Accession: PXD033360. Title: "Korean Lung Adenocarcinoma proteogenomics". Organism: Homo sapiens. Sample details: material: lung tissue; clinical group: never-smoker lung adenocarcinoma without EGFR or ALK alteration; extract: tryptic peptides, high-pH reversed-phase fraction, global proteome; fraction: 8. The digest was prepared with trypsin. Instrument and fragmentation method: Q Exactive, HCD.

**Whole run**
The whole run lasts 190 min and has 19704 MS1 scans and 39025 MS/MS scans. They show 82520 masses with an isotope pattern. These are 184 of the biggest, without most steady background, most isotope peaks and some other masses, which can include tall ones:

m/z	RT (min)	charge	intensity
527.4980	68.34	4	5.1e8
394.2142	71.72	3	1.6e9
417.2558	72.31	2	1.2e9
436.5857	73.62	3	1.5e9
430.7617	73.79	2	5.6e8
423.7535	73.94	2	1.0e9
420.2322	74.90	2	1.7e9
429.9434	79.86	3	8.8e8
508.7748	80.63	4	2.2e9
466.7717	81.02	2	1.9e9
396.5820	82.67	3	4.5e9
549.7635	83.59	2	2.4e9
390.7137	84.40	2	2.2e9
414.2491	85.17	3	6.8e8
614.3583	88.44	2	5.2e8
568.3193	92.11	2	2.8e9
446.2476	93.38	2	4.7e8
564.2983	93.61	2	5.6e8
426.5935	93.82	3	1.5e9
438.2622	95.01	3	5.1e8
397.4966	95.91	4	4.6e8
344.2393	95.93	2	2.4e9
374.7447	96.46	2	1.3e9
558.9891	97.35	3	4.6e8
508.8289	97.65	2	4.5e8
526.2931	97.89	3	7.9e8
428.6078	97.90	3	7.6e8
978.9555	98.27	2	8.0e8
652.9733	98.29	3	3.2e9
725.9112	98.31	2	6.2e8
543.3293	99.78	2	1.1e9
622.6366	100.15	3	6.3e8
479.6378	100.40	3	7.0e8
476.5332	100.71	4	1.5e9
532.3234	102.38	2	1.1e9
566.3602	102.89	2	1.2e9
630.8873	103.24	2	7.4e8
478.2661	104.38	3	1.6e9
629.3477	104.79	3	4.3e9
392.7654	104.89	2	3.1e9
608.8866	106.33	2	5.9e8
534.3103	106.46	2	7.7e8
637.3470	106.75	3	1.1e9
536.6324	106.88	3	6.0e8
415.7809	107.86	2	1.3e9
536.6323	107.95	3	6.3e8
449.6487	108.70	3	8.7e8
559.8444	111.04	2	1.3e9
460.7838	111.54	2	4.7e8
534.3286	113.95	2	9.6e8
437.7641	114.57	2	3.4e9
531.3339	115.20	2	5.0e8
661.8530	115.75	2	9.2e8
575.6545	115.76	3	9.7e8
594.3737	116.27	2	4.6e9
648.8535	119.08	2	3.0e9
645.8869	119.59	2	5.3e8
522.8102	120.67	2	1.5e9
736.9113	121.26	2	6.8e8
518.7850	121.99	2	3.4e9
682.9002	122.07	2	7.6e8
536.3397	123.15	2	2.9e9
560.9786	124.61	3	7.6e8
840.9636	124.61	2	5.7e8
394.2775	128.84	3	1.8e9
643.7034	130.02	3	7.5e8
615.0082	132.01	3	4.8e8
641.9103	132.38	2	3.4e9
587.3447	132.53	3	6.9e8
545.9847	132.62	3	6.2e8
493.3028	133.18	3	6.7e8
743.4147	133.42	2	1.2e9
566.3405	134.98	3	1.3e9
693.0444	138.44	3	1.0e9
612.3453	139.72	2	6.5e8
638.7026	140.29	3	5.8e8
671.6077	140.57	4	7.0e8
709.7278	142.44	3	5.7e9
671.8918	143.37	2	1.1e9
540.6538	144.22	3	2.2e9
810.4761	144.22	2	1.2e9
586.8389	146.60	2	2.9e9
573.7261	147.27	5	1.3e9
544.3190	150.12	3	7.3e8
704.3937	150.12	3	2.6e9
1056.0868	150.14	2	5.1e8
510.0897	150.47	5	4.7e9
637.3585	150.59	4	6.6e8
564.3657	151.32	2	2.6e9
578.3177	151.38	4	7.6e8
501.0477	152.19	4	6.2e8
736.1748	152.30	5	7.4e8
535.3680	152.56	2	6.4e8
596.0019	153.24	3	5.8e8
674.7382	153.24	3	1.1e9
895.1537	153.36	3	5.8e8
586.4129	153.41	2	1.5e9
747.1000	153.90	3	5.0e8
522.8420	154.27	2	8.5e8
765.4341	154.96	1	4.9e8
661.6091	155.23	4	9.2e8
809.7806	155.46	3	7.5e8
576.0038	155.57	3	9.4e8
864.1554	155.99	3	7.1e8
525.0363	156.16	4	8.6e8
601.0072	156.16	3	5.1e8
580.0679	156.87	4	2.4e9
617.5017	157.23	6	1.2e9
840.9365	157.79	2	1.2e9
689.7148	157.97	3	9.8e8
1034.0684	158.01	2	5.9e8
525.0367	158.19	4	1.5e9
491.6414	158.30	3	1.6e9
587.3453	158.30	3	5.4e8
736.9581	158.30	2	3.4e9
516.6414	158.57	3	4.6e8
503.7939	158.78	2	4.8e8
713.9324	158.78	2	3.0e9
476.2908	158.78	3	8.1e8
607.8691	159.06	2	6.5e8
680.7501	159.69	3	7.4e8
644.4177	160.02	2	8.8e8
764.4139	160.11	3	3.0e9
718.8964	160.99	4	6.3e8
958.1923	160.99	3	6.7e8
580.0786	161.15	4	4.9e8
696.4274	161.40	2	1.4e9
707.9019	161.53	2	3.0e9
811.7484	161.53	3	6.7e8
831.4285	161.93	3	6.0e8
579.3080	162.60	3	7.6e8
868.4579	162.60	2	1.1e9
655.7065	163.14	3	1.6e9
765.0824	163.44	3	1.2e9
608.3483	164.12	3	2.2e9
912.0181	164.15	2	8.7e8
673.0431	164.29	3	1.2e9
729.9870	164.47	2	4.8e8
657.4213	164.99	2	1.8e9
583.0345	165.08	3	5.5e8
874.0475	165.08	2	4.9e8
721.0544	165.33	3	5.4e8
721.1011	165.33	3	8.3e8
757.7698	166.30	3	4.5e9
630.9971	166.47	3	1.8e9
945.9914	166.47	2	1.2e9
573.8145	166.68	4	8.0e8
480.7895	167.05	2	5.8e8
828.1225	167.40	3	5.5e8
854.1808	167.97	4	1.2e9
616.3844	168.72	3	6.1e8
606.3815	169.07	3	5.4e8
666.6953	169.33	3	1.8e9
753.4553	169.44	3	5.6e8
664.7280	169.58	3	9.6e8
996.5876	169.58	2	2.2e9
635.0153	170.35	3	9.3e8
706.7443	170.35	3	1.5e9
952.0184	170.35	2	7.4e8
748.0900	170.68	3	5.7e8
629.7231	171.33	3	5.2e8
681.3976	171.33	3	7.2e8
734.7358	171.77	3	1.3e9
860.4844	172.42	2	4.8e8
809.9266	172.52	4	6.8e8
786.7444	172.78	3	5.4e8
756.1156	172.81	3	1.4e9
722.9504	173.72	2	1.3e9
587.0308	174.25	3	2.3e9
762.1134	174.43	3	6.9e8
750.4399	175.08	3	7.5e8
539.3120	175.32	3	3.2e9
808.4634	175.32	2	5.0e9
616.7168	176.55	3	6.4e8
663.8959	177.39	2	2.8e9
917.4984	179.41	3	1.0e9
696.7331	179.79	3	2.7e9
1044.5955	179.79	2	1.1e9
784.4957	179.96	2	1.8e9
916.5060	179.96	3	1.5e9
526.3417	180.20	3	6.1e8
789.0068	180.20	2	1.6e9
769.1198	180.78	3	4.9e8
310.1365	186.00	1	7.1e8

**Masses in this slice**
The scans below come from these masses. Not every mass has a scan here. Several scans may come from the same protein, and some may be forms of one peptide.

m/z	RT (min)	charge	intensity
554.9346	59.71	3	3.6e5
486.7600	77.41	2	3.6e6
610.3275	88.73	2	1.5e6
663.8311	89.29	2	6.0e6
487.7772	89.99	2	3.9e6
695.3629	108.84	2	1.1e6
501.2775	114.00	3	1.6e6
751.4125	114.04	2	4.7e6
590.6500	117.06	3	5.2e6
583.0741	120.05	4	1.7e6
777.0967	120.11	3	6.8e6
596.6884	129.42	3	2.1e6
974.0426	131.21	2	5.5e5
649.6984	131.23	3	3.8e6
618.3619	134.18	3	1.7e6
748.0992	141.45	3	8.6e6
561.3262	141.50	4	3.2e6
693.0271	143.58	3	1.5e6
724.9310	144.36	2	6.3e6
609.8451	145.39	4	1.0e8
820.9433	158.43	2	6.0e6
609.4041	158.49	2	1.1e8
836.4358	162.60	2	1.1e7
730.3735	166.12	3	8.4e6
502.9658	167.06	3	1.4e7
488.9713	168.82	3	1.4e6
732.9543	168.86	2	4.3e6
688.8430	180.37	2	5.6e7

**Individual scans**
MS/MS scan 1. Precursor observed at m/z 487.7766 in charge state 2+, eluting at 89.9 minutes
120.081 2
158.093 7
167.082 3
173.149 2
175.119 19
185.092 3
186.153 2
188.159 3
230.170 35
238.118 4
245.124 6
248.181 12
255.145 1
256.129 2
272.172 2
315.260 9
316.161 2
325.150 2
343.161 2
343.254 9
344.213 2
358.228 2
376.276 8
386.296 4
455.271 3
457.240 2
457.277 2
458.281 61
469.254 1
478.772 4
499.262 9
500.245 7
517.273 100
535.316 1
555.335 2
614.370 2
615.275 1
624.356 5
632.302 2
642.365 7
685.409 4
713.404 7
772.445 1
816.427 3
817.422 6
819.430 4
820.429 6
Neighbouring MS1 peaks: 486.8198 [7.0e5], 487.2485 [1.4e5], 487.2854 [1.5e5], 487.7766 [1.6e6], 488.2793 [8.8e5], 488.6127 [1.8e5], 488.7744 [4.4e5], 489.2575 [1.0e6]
Peptide candidates: {"[TMT6plex]-IDPSASR": "99%"}
Interpreted peaks: y1 +R (175.119), y5 (517.273), y6 +D (632.302), b1 +[TMT6plex]-I (343.254), b2 +D (458.281), b3 +P (555.335), b4 +S (642.365), b5 +A (713.404), y1-17 (158.093), y2-17 (245.124), y3-17 (316.161), y5-18 (499.262), y5-17 (500.245), y6-17 (615.275), b4-18 (624.356), a1 (315.260), a4 (614.370), a5 (685.409), precursor-18^2+ (478.772), internal-PS-18 (167.082), internal-PS (185.092), internal-PSA-18 (238.118), internal-PSA (256.129), internal-PSAS (343.161), whole tag (230.170)

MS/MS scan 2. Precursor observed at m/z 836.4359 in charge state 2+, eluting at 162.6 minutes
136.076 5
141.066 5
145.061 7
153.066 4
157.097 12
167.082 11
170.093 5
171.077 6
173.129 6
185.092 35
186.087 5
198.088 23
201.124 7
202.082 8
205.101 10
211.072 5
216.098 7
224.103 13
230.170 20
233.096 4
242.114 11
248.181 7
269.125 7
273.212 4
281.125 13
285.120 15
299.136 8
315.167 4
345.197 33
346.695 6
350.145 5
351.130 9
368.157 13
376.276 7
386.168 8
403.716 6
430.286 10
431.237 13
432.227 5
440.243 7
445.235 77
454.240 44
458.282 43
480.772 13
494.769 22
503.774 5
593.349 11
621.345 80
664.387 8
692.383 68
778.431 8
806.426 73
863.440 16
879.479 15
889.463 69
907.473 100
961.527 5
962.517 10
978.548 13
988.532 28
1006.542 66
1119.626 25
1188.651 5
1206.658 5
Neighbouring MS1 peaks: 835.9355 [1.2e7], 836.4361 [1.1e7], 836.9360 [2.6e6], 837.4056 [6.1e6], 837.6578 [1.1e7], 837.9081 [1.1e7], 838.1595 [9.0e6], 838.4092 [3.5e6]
Peptide candidates: {"[TMT6plex]-DLYANTVLSGGTTM": "90%"}
Interpreted peaks: b1 +[TMT6plex]-D (345.197), b2 +L (458.282), b3 +Y (621.345), b4 +A (692.383), b5 +N (806.426), b6 +T (907.473), b7 +V (1006.542), b8 +L (1119.626), b9 +S (1206.658), y2-18 (233.096), b6-18 (889.463), b7-18 (988.532), b9-18 (1188.651), a2 (430.286), a3 (593.349), a4 (664.387), a5 (778.431), a6 (879.479), a7 (978.548), internal-SG (145.061), internal-TV-28 (173.129), internal-AN (186.087), internal-NT-18 (198.088), internal-TV (201.124), internal-SGG (202.082), internal-NT (216.098), internal-NTV (315.167), Y immonium (136.076), whole tag (230.170)

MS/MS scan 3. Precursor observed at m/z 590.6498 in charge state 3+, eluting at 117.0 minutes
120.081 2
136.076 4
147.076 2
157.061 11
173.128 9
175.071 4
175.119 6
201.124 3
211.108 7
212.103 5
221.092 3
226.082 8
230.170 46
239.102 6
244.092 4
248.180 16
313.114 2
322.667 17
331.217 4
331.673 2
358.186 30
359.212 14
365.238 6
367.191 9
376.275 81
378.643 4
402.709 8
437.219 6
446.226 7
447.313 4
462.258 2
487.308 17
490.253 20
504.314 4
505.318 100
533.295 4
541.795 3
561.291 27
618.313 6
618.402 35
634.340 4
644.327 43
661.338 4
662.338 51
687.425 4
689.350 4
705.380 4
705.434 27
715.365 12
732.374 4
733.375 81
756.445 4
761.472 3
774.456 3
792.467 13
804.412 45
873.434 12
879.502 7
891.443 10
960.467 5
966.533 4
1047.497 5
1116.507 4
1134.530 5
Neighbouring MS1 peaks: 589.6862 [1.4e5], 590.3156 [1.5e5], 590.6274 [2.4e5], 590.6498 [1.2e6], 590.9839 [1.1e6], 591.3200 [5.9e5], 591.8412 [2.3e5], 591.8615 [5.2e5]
Peptide candidates: {"[TMT6plex]-EMATAASSSSLEK[TMT6plex]": "99%"}
Interpreted peaks: y1 +K[TMT6plex] (376.275), y2 +E (505.318), y3 +L (618.402), y4 +S (705.434), y5 +S (792.467), y6 +S (879.502), y7 +S (966.533), b1 +[TMT6plex]-E (359.212), b2 +M (490.253), b3 +A (561.291), b4 +T (662.338), b5 +A (733.375), b6 +A (804.412), b7 +S (891.443), y2-18 (487.308), y4-18 (687.425), y5-18 (774.456), b4-18 (644.327), b5-18 (715.365), b7-18 (873.434), b8-18 (960.467), b9-18 (1047.497), b10-18 (1134.530), a1 (331.217), a2 (462.258), a3 (533.295), a4 (634.340), a5 (705.380), internal-SS-28 (147.076), internal-SS-18 (157.061), internal-SL-28 (173.128), internal-SS (175.071), internal-SL (201.124), whole tag (230.170)

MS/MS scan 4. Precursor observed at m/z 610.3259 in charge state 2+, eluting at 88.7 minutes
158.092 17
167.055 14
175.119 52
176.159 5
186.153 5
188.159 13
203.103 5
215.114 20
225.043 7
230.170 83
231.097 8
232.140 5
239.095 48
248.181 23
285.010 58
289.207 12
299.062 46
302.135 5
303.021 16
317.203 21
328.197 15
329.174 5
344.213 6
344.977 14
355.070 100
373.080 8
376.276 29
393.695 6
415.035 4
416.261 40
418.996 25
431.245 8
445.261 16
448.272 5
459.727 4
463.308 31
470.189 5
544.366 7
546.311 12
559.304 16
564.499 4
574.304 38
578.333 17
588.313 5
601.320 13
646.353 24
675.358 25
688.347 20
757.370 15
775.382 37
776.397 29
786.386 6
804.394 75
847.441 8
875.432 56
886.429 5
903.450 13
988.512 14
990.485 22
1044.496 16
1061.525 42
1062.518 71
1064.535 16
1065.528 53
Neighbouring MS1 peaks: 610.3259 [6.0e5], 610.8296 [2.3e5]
Peptide candidates: {"[TMT6plex]-SQETEALGR": "99%"}
Interpreted peaks: y1 +R (175.119), y2 +G (232.140), y4 +AL (416.261), y6 +TE (646.353), y8 +QE (903.450), b1 +[TMT6plex]-S (317.203), b2 +Q (445.261), b3 +E (574.304), b4 +T (675.358), b5 +E (804.394), b6 +A (875.432), b7 +L (988.512), y1-17 (158.092), y2-17 (215.114), y3-17 (328.197), y8-17 (886.429), b5-18 (786.386), a1 (289.207), a3 (546.311), a5 (776.397), a6 (847.441), precursor-18^2+ (601.320), internal-TEA (302.135), whole tag (230.170)

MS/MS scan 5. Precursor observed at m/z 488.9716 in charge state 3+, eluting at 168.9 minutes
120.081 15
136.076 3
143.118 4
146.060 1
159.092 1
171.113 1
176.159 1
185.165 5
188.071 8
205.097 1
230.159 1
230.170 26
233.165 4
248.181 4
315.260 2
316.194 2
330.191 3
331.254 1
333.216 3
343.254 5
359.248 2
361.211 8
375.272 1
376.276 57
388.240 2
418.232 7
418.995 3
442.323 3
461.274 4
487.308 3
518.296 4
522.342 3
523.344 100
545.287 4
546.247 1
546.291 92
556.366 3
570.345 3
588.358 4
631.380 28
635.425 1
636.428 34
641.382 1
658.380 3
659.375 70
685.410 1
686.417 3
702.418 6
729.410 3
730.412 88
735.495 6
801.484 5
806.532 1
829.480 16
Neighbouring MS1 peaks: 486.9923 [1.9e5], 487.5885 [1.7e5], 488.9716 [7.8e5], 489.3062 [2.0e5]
Peptide candidates: {"[TMT6plex]-MGAGIAVLFK[TMT6plex]": "99%"}
Interpreted peaks: y1 +K[TMT6plex] (376.276), y2 +F (523.344), y3 +L (636.428), y4 +V (735.495), y5 +A (806.532), b1 +[TMT6plex]-M (361.211), b2 +G (418.232), b4 +AG (546.291), b5 +I (659.375), b6 +A (730.412), b7 +V (829.480), y1-17 (359.248), a1 (333.216), a3 (461.274), a4 (518.296), a5 (631.380), a6 (702.418), a7 (801.484), internal-GI-28 (143.118), internal-GI (171.113), F immonium (120.081), whole tag (230.170)

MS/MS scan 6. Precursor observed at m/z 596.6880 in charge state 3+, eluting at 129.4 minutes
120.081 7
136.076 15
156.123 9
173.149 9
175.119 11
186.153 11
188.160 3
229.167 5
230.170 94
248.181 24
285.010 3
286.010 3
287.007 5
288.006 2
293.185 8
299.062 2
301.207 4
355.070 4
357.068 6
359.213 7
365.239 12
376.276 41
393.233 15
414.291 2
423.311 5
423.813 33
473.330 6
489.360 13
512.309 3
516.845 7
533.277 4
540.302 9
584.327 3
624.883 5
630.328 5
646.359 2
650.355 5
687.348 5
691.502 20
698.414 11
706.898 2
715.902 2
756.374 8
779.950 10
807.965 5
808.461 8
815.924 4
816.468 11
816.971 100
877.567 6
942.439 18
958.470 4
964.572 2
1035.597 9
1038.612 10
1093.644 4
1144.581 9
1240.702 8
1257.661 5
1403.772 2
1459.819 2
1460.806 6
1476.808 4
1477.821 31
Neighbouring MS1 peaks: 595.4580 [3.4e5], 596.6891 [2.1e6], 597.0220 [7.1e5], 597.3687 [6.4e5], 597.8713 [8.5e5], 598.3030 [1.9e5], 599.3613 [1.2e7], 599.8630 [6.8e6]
Peptide candidates: {"[TMT6plex]-YFSEADK[TMT6plex]IK[TMT6plex]": "99%"}
Interpreted peaks: y1 +K[TMT6plex] (376.276), y2 +I (489.360), y3^2+ +K[TMT6plex] (423.813), y5^2+ +AD (516.845), y7^2+ +SE (624.883), y8^2+ +F (698.414), b1 +[TMT6plex]-Y (393.233), b2 +F (540.302), b4 +SE (756.374), b6 +AD (942.439), b7^2+ +K[TMT6plex] (650.355), b8^2+ +I (706.898), a1 (365.239), a2 (512.309), F immonium (120.081), Y immonium (136.076), whole tag (230.170)

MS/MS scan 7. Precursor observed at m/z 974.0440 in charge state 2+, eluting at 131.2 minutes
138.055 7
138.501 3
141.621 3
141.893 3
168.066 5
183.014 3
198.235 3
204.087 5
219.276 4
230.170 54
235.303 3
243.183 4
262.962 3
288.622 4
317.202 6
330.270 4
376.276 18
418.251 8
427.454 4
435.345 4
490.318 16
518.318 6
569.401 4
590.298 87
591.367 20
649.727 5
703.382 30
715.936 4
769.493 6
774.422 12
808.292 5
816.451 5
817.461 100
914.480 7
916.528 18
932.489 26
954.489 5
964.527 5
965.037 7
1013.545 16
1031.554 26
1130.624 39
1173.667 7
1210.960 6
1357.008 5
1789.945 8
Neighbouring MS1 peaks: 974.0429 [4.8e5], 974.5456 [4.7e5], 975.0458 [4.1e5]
Peptide candidates: {"[TMT6plex]-STGDIAGTVVPETNK[TMT6plex]": "99%"}
Interpreted peaks: y1 +K[TMT6plex] (376.276), y2 +N (490.318), y3 +T (591.367), y5 +PE (817.461), y6 +V (916.528), y9 +GTV (1173.667), b1 +[TMT6plex]-S (317.202), b2 +T (418.251), b4 +GD (590.298), b5 +I (703.382), b6 +A (774.422), b8 +GT (932.489), b9 +V (1031.554), b10 +V (1130.624), b8-18 (914.480), b9-18 (1013.545), precursor-18^2+ (965.037), whole tag (230.170)

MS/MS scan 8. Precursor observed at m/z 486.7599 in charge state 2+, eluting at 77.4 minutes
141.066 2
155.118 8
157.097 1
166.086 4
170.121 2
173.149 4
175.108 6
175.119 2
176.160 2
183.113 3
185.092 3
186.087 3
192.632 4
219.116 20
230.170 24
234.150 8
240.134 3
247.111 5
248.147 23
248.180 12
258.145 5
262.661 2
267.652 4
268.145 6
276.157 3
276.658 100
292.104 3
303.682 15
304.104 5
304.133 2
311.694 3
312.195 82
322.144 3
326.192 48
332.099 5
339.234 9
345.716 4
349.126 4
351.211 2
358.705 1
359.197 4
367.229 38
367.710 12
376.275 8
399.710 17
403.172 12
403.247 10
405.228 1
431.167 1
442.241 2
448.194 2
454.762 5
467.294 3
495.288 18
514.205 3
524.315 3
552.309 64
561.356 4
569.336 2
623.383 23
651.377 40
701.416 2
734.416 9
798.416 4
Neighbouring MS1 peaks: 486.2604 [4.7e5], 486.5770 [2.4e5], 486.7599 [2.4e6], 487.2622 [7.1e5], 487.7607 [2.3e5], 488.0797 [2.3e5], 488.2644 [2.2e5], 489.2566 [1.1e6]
Peptide candidates: {"[TMT6plex]-HQGVM[Oxidation]VG": "95%"}
Interpreted peaks: y2 +VG (175.108), y3 +M[Oxidation] (322.144), b1 +[TMT6plex]-H (367.229), b2 +Q (495.288), b3 +G (552.309), b4 +V (651.377), b4^2+ (326.192), b5 +M[Oxidation] (798.416), b5^2+ (399.710), y2-18 (157.097), y3-64 (258.145), y3-18 (304.133), b5-64 (734.416), a1 (339.234), a2 (467.294), a3 (524.315), a4 (623.383), precursor-64^2+ (454.762), whole tag (230.170)

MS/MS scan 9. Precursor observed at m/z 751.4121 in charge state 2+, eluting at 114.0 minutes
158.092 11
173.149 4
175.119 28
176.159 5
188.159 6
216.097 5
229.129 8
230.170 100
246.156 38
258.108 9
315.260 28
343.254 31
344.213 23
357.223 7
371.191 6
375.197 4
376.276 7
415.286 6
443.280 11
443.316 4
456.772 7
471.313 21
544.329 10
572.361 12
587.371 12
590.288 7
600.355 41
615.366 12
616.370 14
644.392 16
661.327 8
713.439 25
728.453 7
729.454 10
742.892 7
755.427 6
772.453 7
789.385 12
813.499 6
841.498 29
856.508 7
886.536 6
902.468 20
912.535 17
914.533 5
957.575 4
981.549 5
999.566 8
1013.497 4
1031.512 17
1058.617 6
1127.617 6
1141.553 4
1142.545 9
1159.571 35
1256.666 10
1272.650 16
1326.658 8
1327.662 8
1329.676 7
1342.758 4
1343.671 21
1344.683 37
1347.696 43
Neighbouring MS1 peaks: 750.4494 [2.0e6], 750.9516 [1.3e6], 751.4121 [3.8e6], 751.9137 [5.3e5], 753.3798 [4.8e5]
Peptide candidates: {"[TMT6plex]-IQELQASQEAR": "99%"}
Interpreted peaks: y1 +R (175.119), y2 +A (246.156), y3 +E (375.197), y5 +SQ (590.288), y6 +A (661.327), y7 +Q (789.385), y8 +L (902.468), y9 +E (1031.512), y10 +Q (1159.571), b1 +[TMT6plex]-I (343.254), b2 +Q (471.313), b3 +E (600.355), b4 +L (713.439), b5 +Q (841.498), b6 +A (912.535), b7 +S (999.566), b8 +Q (1127.617), b9 +E (1256.666), y1-17 (158.092), y2-17 (229.129), y9-18 (1013.497), y10-18 (1141.553), y10-17 (1142.545), b7-18 (981.549), a1 (315.260), a2 (443.316), a3 (572.361), a5 (813.499), precursor-17^2+ (742.892), internal-SQ (216.097), internal-QE (258.108), internal-QEL (371.191), whole tag (230.170)
Probably co-isolated: [TMT6plex]-NVTAIQGPGGK[TMT6plex] (2+), giving y1 (376.276), b2 (443.280), b3 (544.329), y4 (587.371), b4 (615.366), y5 (644.392), b5 (728.453), y6 (772.453), b6 (856.508)

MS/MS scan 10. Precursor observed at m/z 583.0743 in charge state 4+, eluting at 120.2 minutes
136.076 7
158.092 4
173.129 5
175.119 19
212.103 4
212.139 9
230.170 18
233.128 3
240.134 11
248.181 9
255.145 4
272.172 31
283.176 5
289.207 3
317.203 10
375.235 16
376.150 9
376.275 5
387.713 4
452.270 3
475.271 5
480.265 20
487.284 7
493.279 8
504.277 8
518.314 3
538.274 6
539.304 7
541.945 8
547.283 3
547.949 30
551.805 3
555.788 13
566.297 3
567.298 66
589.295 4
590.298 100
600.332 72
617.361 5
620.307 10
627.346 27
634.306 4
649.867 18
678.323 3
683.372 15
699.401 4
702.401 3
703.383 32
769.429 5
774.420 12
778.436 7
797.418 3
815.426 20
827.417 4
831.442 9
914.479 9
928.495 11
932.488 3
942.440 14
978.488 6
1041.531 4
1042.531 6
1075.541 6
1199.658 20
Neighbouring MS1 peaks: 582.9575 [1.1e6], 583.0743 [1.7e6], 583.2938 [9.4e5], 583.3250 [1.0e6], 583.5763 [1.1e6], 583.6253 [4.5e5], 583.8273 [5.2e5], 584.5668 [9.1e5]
Against scan 7, this peptide measures about 382.19 Da heavier. Shared peaks include scan 7's b1, b4, b5, b6 and b8. Shifted by that mass: scan 7's y5 to 1199.658 (y8 here).
Peptide candidates: {"[TMT6plex]-STGDIAGTVVPETNK[TMT6plex]EPR": "99%"}
Interpreted peaks: y1 +R (175.119), y2 +P (272.172), y6^2+ (487.284), y7^2+ +E (551.805), y8 +P (1199.658), y8^2+ (600.332), y9^2+ +V (649.867), y10^2+ +V (699.401), y12^2+ +GT (778.436), b1 +[TMT6plex]-S (317.203), b3 +TG (475.271), b4 +D (590.298), b5 +I (703.383), b6 +A (774.420), b7 +G (831.442), b8 +T (932.488), y1-17 (158.092), y2-17 (255.145), y12-18^2+ (769.429), b8-18 (914.479), a1 (289.207), internal-ETNK[TMT6plex] (702.401), internal-PETNK[TMT6plex]E (928.495), whole tag (230.170)

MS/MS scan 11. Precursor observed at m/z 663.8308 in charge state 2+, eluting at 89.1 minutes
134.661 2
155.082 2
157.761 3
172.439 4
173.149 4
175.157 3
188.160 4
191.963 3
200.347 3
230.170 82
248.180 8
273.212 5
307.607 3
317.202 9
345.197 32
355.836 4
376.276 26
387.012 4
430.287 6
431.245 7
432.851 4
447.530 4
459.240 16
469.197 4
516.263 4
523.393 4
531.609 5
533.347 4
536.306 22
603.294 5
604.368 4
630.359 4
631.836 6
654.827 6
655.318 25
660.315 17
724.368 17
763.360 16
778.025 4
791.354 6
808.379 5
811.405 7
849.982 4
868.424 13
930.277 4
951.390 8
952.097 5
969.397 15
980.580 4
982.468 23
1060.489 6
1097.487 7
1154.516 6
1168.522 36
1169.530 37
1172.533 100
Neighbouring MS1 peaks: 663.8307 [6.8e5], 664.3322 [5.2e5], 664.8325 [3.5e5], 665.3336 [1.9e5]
Peptide candidates: {"[TMT6plex]-DNGSGMC[Carbamidomethyl]K[TMT6plex]": "99%"}
Interpreted peaks: y1 +K[TMT6plex] (376.276), y2 +C[Carbamidomethyl] (536.306), y4 +GM (724.368), y5 +S (811.405), y6 +G (868.424), y7 +N (982.468), b1 +[TMT6plex]-D (345.197), b2 +N (459.240), b3 +G (516.263), b4 +S (603.294), b5 +G (660.315), b6 +M (791.354), b7 +C[Carbamidomethyl] (951.390), a1 (317.202), a2 (431.245), a6 (763.360), precursor-18^2+ (654.827), precursor-17^2+ (655.318), whole tag (230.170)

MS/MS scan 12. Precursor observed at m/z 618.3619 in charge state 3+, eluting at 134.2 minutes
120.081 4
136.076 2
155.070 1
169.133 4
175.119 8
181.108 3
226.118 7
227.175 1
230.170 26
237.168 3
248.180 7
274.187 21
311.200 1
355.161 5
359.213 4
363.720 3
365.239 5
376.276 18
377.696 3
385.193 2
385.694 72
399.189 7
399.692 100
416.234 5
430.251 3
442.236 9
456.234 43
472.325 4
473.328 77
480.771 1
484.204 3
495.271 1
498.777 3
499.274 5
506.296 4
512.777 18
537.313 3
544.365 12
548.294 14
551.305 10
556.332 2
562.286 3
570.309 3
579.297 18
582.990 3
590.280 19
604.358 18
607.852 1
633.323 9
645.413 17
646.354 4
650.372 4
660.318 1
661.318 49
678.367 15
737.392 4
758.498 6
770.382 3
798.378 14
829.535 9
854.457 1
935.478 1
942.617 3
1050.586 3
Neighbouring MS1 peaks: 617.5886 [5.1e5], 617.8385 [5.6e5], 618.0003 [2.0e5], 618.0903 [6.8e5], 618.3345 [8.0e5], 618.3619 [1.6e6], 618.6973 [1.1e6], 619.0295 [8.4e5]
Peptide candidates: {"[TMT6plex]-EAC[Carbamidomethyl]AHLLAITAPK[TMT6plex]": "99%"}
Interpreted peaks: y1 +K[TMT6plex] (376.276), y2 +P (473.328), y2^2+ (237.168), y3 +A (544.365), y4 +T (645.413), y5 +I (758.498), y6 +A (829.535), y7 +L (942.617), b1 +[TMT6plex]-E (359.213), b2 +A (430.251), b3 +C[Carbamidomethyl] (590.280), b4 +A (661.318), b5 +H (798.378), b5^2+ (399.692), b6^2+ +L (456.234), b7^2+ +L (512.777), b8^2+ +A (548.294), b10-18^2+ (646.354), a3 (562.286), a4 (633.323), a5 (770.382), internal-LL (227.175), whole tag (230.170)

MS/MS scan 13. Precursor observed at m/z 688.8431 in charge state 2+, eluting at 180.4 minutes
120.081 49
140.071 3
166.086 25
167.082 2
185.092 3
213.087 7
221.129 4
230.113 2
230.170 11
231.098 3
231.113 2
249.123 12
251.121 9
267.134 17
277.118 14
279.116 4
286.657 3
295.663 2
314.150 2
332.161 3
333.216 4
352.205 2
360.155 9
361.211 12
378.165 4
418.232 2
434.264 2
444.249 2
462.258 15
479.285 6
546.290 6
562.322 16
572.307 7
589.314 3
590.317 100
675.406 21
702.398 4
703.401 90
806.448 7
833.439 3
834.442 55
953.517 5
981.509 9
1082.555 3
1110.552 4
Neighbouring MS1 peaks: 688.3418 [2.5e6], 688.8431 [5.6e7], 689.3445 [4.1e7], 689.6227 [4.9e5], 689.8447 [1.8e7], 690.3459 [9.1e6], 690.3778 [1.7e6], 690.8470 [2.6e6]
Peptide candidates: {"[TMT6plex]-MTQIMFETF": "99%"}
Interpreted peaks: y1 +F (166.086), y2 +T (267.134), b1 +[TMT6plex]-M (361.211), b2 +T (462.258), b3 +Q (590.317), b4 +I (703.401), b5 +M (834.442), b6 +F (981.509), b7 +E (1110.552), y2-18 (249.123), y3-18 (378.165), b2-18 (444.249), b3-18 (572.307), a1 (333.216), a2 (434.264), a3 (562.322), a4 (675.406), a5 (806.448), a6 (953.517), a7 (1082.555), internal-ET-18 (213.087), internal-TQ (230.113), internal-ET (231.098), internal-MF-28 (251.121), internal-FE (277.118), internal-MF (279.116), F immonium (120.081), whole tag (230.170)

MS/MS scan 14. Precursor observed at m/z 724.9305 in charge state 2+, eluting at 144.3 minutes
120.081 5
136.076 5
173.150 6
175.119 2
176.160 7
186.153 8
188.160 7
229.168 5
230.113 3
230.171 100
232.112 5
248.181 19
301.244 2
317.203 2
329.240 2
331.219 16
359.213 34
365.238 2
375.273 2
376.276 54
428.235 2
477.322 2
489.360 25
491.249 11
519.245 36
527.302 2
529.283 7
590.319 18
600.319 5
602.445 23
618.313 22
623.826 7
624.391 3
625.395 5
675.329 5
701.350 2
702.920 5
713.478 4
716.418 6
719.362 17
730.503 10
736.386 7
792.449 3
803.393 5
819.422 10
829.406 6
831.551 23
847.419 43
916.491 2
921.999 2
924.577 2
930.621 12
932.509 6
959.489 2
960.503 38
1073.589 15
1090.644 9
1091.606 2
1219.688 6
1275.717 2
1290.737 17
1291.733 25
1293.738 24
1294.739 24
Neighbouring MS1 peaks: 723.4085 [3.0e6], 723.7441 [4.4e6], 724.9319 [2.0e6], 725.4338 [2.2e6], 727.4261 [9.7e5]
Peptide candidates: {"[TMT6plex]-C[Carbamidomethyl]ELSQLLK[TMT6plex]": "90%", "[TMT6plex]-EC[Carbamidomethyl]LSQLLK[TMT6plex]": "5%"}
Interpreted peaks, assuming the first: y1 +K[TMT6plex] (376.276), y2 +L (489.360), y3 +L (602.445), y4 +Q (730.503), y6 +LS (930.621), b2 +[TMT6plex]-C[Carbamidomethyl]E (519.245), b4 +LS (719.362), b5 +Q (847.419), b6 +L (960.503), b7 +L (1073.589), y4-17 (713.478), b4-18 (701.350), b5-18 (829.406), a2 (491.249), a5 (819.422), a6 (932.509), precursor-17^2+ (716.418), whole tag (230.171)

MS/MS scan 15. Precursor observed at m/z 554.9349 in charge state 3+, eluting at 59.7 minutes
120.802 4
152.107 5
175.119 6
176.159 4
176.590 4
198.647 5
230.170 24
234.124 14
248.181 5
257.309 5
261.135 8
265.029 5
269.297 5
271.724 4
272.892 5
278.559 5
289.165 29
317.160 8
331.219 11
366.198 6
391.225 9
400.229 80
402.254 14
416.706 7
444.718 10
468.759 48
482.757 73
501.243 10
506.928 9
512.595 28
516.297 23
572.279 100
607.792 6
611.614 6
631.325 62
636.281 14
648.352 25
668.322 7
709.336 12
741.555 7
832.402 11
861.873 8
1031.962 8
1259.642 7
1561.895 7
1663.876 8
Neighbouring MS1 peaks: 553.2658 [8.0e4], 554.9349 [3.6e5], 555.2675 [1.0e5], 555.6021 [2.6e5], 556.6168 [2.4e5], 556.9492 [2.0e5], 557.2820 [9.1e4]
Peptide candidates: not identified

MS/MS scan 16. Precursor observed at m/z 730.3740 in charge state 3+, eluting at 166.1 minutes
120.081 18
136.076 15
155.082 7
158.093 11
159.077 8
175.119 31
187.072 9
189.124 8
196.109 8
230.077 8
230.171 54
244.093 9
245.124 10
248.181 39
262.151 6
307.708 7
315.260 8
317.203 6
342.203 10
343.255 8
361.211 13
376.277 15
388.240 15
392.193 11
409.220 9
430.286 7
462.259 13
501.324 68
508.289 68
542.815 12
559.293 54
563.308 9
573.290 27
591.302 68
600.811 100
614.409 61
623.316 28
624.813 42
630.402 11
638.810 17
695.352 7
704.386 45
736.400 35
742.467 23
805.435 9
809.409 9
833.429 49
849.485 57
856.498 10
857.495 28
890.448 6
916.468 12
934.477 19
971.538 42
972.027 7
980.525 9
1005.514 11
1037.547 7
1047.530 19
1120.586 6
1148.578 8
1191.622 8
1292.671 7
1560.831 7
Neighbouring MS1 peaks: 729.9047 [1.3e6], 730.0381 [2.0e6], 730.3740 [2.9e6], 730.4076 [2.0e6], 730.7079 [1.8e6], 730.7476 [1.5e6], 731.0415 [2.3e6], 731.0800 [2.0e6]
Peptide candidates: {"[TMT6plex]-MTELETAM[Oxidation]GMIIDVFSR": "90%"}
Interpreted peaks: y1 +R (175.119), y2 +S (262.151), y3 +F (409.220), y4 +V (508.289), y5 +D (623.316), y6 +I (736.400), y7 +I (849.485), y8 +M (980.525), y9 +G (1037.547), b1 +[TMT6plex]-M (361.211), b2 +T (462.259), b3 +E (591.302), b4 +L (704.386), b5 +E (833.429), b6 +T (934.477), b7 +A (1005.514), y1-17 (158.093), y2-17 (245.124), y3-17 (392.193), y3-18^2+ (196.109), y10-64 (1120.586), y11-64 (1191.622), y12-64 (1292.671), b3-18 (573.290), b6-18 (916.468), a3 (563.308), a5 (805.435), internal-IID (342.203), F immonium (120.081), whole tag (230.171)

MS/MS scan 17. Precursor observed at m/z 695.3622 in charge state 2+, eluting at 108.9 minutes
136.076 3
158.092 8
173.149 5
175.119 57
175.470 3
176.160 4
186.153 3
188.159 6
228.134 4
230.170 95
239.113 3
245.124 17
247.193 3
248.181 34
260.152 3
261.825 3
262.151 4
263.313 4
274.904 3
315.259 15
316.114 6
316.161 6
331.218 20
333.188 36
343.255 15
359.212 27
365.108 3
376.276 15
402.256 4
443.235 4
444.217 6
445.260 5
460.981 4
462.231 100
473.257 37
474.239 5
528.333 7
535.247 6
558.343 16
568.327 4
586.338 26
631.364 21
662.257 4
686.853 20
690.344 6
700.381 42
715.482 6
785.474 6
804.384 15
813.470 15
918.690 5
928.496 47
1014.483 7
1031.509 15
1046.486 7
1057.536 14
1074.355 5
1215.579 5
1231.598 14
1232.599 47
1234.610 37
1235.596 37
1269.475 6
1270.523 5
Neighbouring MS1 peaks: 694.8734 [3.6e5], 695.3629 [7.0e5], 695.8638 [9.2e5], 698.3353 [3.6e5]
Peptide candidates: {"[TMT6plex]-ENINIDEASR": "99%"}
Interpreted peaks: y1 +R (175.119), y2 +S (262.151), y3 +A (333.188), y4 +E (462.231), y6 +ID (690.344), y7 +N (804.384), y9 +NI (1031.509), b1 +[TMT6plex]-E (359.212), b2 +N (473.257), b3 +I (586.338), b4 +N (700.381), b5 +I (813.470), b6 +D (928.496), b7 +E (1057.536), y1-17 (158.092), y2-17 (245.124), y3-17 (316.161), y4-18 (444.217), y9-17 (1014.483), b3-18 (568.327), a1 (331.218), a2 (445.260), a3 (558.343), a5 (785.474), precursor-17^2+ (686.853), internal-NI (228.134), internal-DEA (316.114), whole tag (230.170)

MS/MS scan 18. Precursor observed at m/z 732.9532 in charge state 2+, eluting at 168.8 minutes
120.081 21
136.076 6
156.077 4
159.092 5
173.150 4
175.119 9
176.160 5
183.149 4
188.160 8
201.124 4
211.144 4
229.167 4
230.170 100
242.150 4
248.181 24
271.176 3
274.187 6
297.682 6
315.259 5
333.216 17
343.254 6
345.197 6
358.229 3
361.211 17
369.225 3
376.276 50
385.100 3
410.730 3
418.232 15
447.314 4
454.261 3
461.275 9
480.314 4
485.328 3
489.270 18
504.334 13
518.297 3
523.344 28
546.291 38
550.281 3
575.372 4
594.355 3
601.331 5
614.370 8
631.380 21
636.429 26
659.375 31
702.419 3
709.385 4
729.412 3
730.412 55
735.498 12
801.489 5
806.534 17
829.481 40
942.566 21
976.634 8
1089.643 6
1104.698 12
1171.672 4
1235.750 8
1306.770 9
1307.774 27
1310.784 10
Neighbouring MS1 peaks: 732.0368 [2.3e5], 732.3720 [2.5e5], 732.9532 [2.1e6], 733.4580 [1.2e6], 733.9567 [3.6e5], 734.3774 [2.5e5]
Same neutral mass as scan 5, in a different charge state and at about the same time. Recurring here: scan 5's b5, b6, b7, y1, y2, y3, y4 and y5.
Peptide candidates: {"[TMT6plex]-MGAGIAVLFK[TMT6plex]": "99%"}
Interpreted peaks: y1 +K[TMT6plex] (376.276), y2 +F (523.344), y3 +L (636.429), y4 +V (735.498), y5 +A (806.534), y7 +GI (976.634), y9 +GA (1104.698), b1 +[TMT6plex]-M (361.211), b2 +G (418.232), b3 +A (489.270), b4 +G (546.291), b5 +I (659.375), b6 +A (730.412), b7 +V (829.481), b8 +L (942.566), b9 +F (1089.643), y7-17^2+ (480.314), a1 (333.216), a3 (461.275), a4 (518.297), a5 (631.380), a6 (702.419), a7 (801.489), internal-AGI (242.150), F immonium (120.081), whole tag (230.170)

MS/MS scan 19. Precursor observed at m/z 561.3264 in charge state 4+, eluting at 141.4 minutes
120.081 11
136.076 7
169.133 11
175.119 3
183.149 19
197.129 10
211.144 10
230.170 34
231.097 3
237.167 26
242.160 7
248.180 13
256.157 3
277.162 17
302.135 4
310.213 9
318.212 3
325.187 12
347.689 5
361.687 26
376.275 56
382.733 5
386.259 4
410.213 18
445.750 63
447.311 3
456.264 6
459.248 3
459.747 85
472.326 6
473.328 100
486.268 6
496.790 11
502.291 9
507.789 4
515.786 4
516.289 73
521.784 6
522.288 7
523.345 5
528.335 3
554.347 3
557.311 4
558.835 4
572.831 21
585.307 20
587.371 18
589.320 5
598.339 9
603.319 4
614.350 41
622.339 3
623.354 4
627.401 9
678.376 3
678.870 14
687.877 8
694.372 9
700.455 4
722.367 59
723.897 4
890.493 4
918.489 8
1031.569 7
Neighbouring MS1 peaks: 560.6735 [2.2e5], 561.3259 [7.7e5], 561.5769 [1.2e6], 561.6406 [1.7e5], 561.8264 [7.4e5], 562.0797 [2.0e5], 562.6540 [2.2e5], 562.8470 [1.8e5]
Peptide candidates: {"[TMT6plex]-PEEHPVLLTEAPLNPK[TMT6plex]": "99%"}
Interpreted peaks: y1 +K[TMT6plex] (376.275), y2 +P (473.328), y2^2+ (237.167), y3 +N (587.371), y4 +L (700.455), b2 +[TMT6plex]-PE (456.264), b3 +E (585.307), b4 +H (722.367), b4^2+ (361.687), b5^2+ +P (410.213), b6 +V (918.489), b6^2+ (459.747), b7 +L (1031.569), b7^2+ (516.289), b8^2+ +L (572.831), b9^2+ +T (623.354), b10^2+ +E (687.877), b9-18^2+ (614.350), b10-18^2+ (678.870), a3 (557.311), a4 (694.372), a6 (890.493), internal-PV-28 (169.133), internal-PL-28 (183.149), internal-PV (197.129), internal-PL (211.144), internal-TE (231.097), internal-TEA (302.135), internal-PVL (310.213), internal-PLN (325.187), whole tag (230.170)

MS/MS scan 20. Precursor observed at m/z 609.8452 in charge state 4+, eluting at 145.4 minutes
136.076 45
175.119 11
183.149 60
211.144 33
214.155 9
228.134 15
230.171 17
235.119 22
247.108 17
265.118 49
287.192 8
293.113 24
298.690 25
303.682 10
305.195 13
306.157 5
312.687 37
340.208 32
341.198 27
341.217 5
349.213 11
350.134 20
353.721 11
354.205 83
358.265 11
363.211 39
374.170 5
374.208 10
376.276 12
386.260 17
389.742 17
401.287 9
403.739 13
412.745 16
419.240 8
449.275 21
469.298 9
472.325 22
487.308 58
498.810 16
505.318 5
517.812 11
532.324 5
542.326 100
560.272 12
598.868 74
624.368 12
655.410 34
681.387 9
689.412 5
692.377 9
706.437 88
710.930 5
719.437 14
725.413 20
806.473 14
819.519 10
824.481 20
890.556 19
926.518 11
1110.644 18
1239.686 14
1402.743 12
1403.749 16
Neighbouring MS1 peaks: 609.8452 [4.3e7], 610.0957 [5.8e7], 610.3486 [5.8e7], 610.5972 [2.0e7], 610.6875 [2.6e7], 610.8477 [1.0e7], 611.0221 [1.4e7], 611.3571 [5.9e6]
Peptide candidates: {"[TMT6plex]-GVTHTVPIYEGYALPHAILR": "99%"}
Interpreted peaks: y1 +R (175.119), y3 +IL (401.287), y4 +A (472.325), y5^2+ +H (305.195), y6 +P (706.437), y6^2+ (353.721), y7 +L (819.519), y8 +A (890.556), y10 +GY (1110.644), y11 +E (1239.686), y12 +Y (1402.743), b1 +[TMT6plex]-G (287.192), b2 +V (386.260), b3 +T (487.308), b4 +H (624.368), b4^2+ (312.687), b5 +T (725.413), b5^2+ (363.211), b6 +V (824.481), b6^2+ (412.745), b8^2+ +PI (517.812), b11^2+ +YEG (692.377), y6-17 (689.412), b3-18 (469.298), b4-18^2+ (303.682), b5-18^2+ (354.205), b6-18 (806.473), b6-18^2+ (403.739), a2 (358.265), internal-PI-28 (183.149), internal-PI (211.144), internal-PH (235.119), internal-YE-28 (265.118), internal-YE (293.113), internal-PHA (306.157), internal-YEG (350.134), internal-PIY (374.208), internal-ALPH (419.240), internal-PHAIL (532.324), internal-PIYEG (560.272), Y immonium (136.076), whole tag (230.171), y12 iso1 (1403.749)

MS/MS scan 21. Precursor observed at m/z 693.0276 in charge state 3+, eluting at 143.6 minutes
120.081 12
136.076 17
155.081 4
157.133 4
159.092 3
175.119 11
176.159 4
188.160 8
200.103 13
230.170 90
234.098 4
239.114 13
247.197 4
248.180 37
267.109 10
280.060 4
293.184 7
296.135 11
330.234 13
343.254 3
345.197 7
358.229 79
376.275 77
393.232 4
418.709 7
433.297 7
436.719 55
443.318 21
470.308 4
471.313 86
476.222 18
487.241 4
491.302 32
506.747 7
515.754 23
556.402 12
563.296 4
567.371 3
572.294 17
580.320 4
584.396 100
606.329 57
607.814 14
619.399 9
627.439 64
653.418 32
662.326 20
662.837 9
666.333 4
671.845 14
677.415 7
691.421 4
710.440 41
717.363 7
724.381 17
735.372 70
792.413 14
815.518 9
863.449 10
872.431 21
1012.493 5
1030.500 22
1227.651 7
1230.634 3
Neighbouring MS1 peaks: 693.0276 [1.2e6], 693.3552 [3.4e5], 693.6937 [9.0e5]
Peptide candidates: {"[TMT6plex]-QLLC[Trioxidation]GAAIGTHEDDK[TMT6plex]": "90%"}
Interpreted peaks: y1 +K[TMT6plex] (376.275), y2 +D (491.302), y3 +D (606.329), y4 +E (735.372), y5 +H (872.431), y5^2+ (436.719), y6^2+ +T (487.241), y7 +G (1030.500), y7^2+ (515.754), y8^2+ +I (572.294), y9^2+ +A (607.814), b1 +[TMT6plex]-Q (358.229), b2 +L (471.313), b3 +L (584.396), b5 +C[Trioxidation]G (792.413), b6 +A (863.449), y4-18 (717.363), y7-18 (1012.493), y7-18^2+ (506.747), y8-18^2+ (563.296), b3-17 (567.371), a1 (330.234), a2 (443.318), a3 (556.402), internal-GAA (200.103), internal-TH (239.114), internal-HE (267.109), internal-C[Trioxidation]GA (280.060), internal-GTH (296.135), whole tag (230.170)

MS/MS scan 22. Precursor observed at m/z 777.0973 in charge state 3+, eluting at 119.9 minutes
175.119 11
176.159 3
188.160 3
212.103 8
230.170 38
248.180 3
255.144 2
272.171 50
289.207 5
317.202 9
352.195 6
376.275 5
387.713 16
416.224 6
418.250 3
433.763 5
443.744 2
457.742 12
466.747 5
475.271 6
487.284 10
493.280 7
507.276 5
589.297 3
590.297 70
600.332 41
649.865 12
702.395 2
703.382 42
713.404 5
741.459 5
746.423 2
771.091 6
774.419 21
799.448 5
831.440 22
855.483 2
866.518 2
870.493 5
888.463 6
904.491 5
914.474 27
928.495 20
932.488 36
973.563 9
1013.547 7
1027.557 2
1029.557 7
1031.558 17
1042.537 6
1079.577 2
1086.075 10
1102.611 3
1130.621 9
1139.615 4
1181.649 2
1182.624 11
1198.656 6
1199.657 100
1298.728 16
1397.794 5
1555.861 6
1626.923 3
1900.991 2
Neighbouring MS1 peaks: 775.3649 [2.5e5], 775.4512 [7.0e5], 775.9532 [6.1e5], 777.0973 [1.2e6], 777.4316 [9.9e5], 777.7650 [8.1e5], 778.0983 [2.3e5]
Same neutral mass as scan 10, at another charge and at about the same time. Recurring here: that scan's b7, b8, y1, y2, y6^2+, y8, y8^2+ and y9^2+.
Peptide candidates: {"[TMT6plex]-STGDIAGTVVPETNK[TMT6plex]EPR": "99%"}
Interpreted peaks: y1 +R (175.119), y2 +P (272.171), y6 (973.563), y6^2+ (487.284), y7 +E (1102.611), y8 +P (1199.657), y8^2+ (600.332), y9 +V (1298.728), y9^2+ (649.865), y10 +V (1397.794), y12 +GT (1555.861), y14^2+ +IA (870.493), b1 +[TMT6plex]-S (317.202), b2 +T (418.250), b3 +G (475.271), b4 +D (590.297), b5 +I (703.382), b6 +A (774.419), b7 +G (831.440), b8 +T (932.488), b9 +V (1031.558), b10 +V (1130.621), b16^2+ (1029.557), y2-17 (255.144), y5-17 (855.483), y8-18 (1181.649), y8-17 (1182.624), b8-18 (914.474), b9-18 (1013.547), a1 (289.207), a6 (746.423), a8 (904.491), precursor-18^3+ (771.091), internal-ETNK[TMT6plex] (702.395), internal-PETNK[TMT6plex] (799.448), internal-PETNK[TMT6plex]E (928.495), whole tag (230.170)

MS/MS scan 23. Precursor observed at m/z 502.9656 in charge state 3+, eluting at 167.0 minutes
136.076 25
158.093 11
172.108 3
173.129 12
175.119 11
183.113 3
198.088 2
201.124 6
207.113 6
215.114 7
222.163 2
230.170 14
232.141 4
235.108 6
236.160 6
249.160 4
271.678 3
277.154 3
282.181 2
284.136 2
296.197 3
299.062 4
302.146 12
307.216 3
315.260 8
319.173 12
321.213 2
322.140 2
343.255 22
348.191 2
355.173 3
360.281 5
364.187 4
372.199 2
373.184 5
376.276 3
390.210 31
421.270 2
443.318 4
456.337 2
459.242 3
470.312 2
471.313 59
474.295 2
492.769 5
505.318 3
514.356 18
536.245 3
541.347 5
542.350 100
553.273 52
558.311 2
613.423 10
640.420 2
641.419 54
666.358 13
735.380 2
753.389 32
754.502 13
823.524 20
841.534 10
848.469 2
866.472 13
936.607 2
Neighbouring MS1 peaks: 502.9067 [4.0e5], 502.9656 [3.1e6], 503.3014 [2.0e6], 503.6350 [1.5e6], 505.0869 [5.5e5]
Peptide candidates: {"[TMT6plex]-IQAVLSLYASGR": "99%"}
Interpreted peaks: y1 +R (175.119), y2 +G (232.141), y3 +S (319.173), y4 +A (390.210), y5 +Y (553.273), y6 +L (666.358), y7 +S (753.389), y8 +L (866.472), b1 +[TMT6plex]-I (343.255), b2 +Q (471.313), b3 +A (542.350), b4 +V (641.419), b5 +L (754.502), b6 +S (841.534), y1-17 (158.093), y2-17 (215.114), y3-17 (302.146), y4-18 (372.199), y4-17 (373.184), y5-17 (536.245), y7-18 (735.380), y8-18 (848.469), b6-18 (823.524), b7-18 (936.607), a1 (315.260), a2 (443.318), a3 (514.356), a4 (613.423), internal-LS-28 (173.129), internal-LS-18 (183.113), internal-LS (201.124), internal-YA-28 (207.113), internal-YA (235.108), internal-LY-28 (249.160), internal-LY (277.154), internal-YAS (322.140), internal-LYA (348.191), internal-SLY (364.187), Y immonium (136.076), whole tag (230.170)

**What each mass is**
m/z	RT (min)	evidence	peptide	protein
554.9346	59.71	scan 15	no label	-
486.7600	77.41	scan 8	[TMT6plex]-HQGVM[Oxidation]VG	ACTG1 (or a close relative)
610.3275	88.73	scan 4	[TMT6plex]-SQETEALGR	NUCB1
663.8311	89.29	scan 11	[TMT6plex]-DNGSGMC[Carbamidomethyl]K[TMT6plex]	ACTG1 (or a close relative)
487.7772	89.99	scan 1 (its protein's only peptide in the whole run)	[TMT6plex]-IDPSASR	MAP2K4 (rests on one peptide)
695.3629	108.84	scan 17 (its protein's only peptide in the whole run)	[TMT6plex]-ENINIDEASR	RAB38 (rests on one peptide)
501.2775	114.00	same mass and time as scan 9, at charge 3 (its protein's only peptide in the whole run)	[TMT6plex]-IQELQASQEAR	MAD1L1 (rests on one peptide)
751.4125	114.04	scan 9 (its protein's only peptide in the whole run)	[TMT6plex]-IQELQASQEAR	MAD1L1 (rests on one peptide)
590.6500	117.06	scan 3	[TMT6plex]-EMATAASSSSLEK[TMT6plex]	ACTG1 (or a close relative)
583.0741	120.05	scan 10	[TMT6plex]-STGDIAGTVVPETNK[TMT6plex]EPR	TJP2
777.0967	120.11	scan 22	[TMT6plex]-STGDIAGTVVPETNK[TMT6plex]EPR	TJP2
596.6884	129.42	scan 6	[TMT6plex]-YFSEADK[TMT6plex]IK[TMT6plex]	IMPDH2
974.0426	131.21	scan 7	[TMT6plex]-STGDIAGTVVPETNK[TMT6plex]	TJP2
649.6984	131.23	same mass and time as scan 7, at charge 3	[TMT6plex]-STGDIAGTVVPETNK[TMT6plex]	TJP2
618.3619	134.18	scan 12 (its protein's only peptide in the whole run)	[TMT6plex]-EAC[Carbamidomethyl]AHLLAITAPK[TMT6plex]	SPAG1 (rests on one peptide)
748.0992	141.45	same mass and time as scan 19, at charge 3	[TMT6plex]-PEEHPVLLTEAPLNPK[TMT6plex]	ACTG1 (or a close relative)
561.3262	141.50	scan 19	[TMT6plex]-PEEHPVLLTEAPLNPK[TMT6plex]	ACTG1 (or a close relative)
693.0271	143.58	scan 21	[TMT6plex]-QLLC[Trioxidation]GAAIGTHEDDK[TMT6plex]	IMPDH2
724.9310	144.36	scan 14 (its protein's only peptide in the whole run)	[TMT6plex]-C[Carbamidomethyl]ELSQLLK[TMT6plex]	LALBA (rests on one peptide)
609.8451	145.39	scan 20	[TMT6plex]-GVTHTVPIYEGYALPHAILR	ACTG1 (or a close relative)
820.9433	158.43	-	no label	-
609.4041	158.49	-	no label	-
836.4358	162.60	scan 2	[TMT6plex]-DLYANTVLSGGTTM	ACTG1 (or a close relative)
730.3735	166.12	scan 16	[TMT6plex]-MTELETAM[Oxidation]GMIIDVFSR	S100P
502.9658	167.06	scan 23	[TMT6plex]-IQAVLSLYASGR	ACTG1 (or a close relative)
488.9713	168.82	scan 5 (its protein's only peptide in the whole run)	[TMT6plex]-MGAGIAVLFK[TMT6plex]	OARD1 (rests on one peptide)
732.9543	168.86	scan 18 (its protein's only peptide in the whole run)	[TMT6plex]-MGAGIAVLFK[TMT6plex]	OARD1 (rests on one peptide)
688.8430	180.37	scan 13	[TMT6plex]-MTQIMFETF	ACTG1 (or a close relative)

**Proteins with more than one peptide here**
- Scans 2, 3, 8, 11, 13, 19, 20 and 23: 8 peptides of Actin, cytoplasmic 2 (ACTG1, P63261). These scans cover residues 11-18, 40-46, 98-113, 119-127, 136-147, 158-177, 226-238 and 292-305 of its 375 residues. Each could also come from a close relative.
- Scans 6 and 21: 2 peptides of Inosine-5'-monophosphate dehydrogenase 2 (IMPDH2, P12268). These scans cover residues 243-257 and 430-438 of its 514 residues.
- Scans 7, 10 and 22: 2 peptides of Tight junction protein 2 (TJP2, Q9UDY2). These scans cover residues 461-478 of its 1190 residues.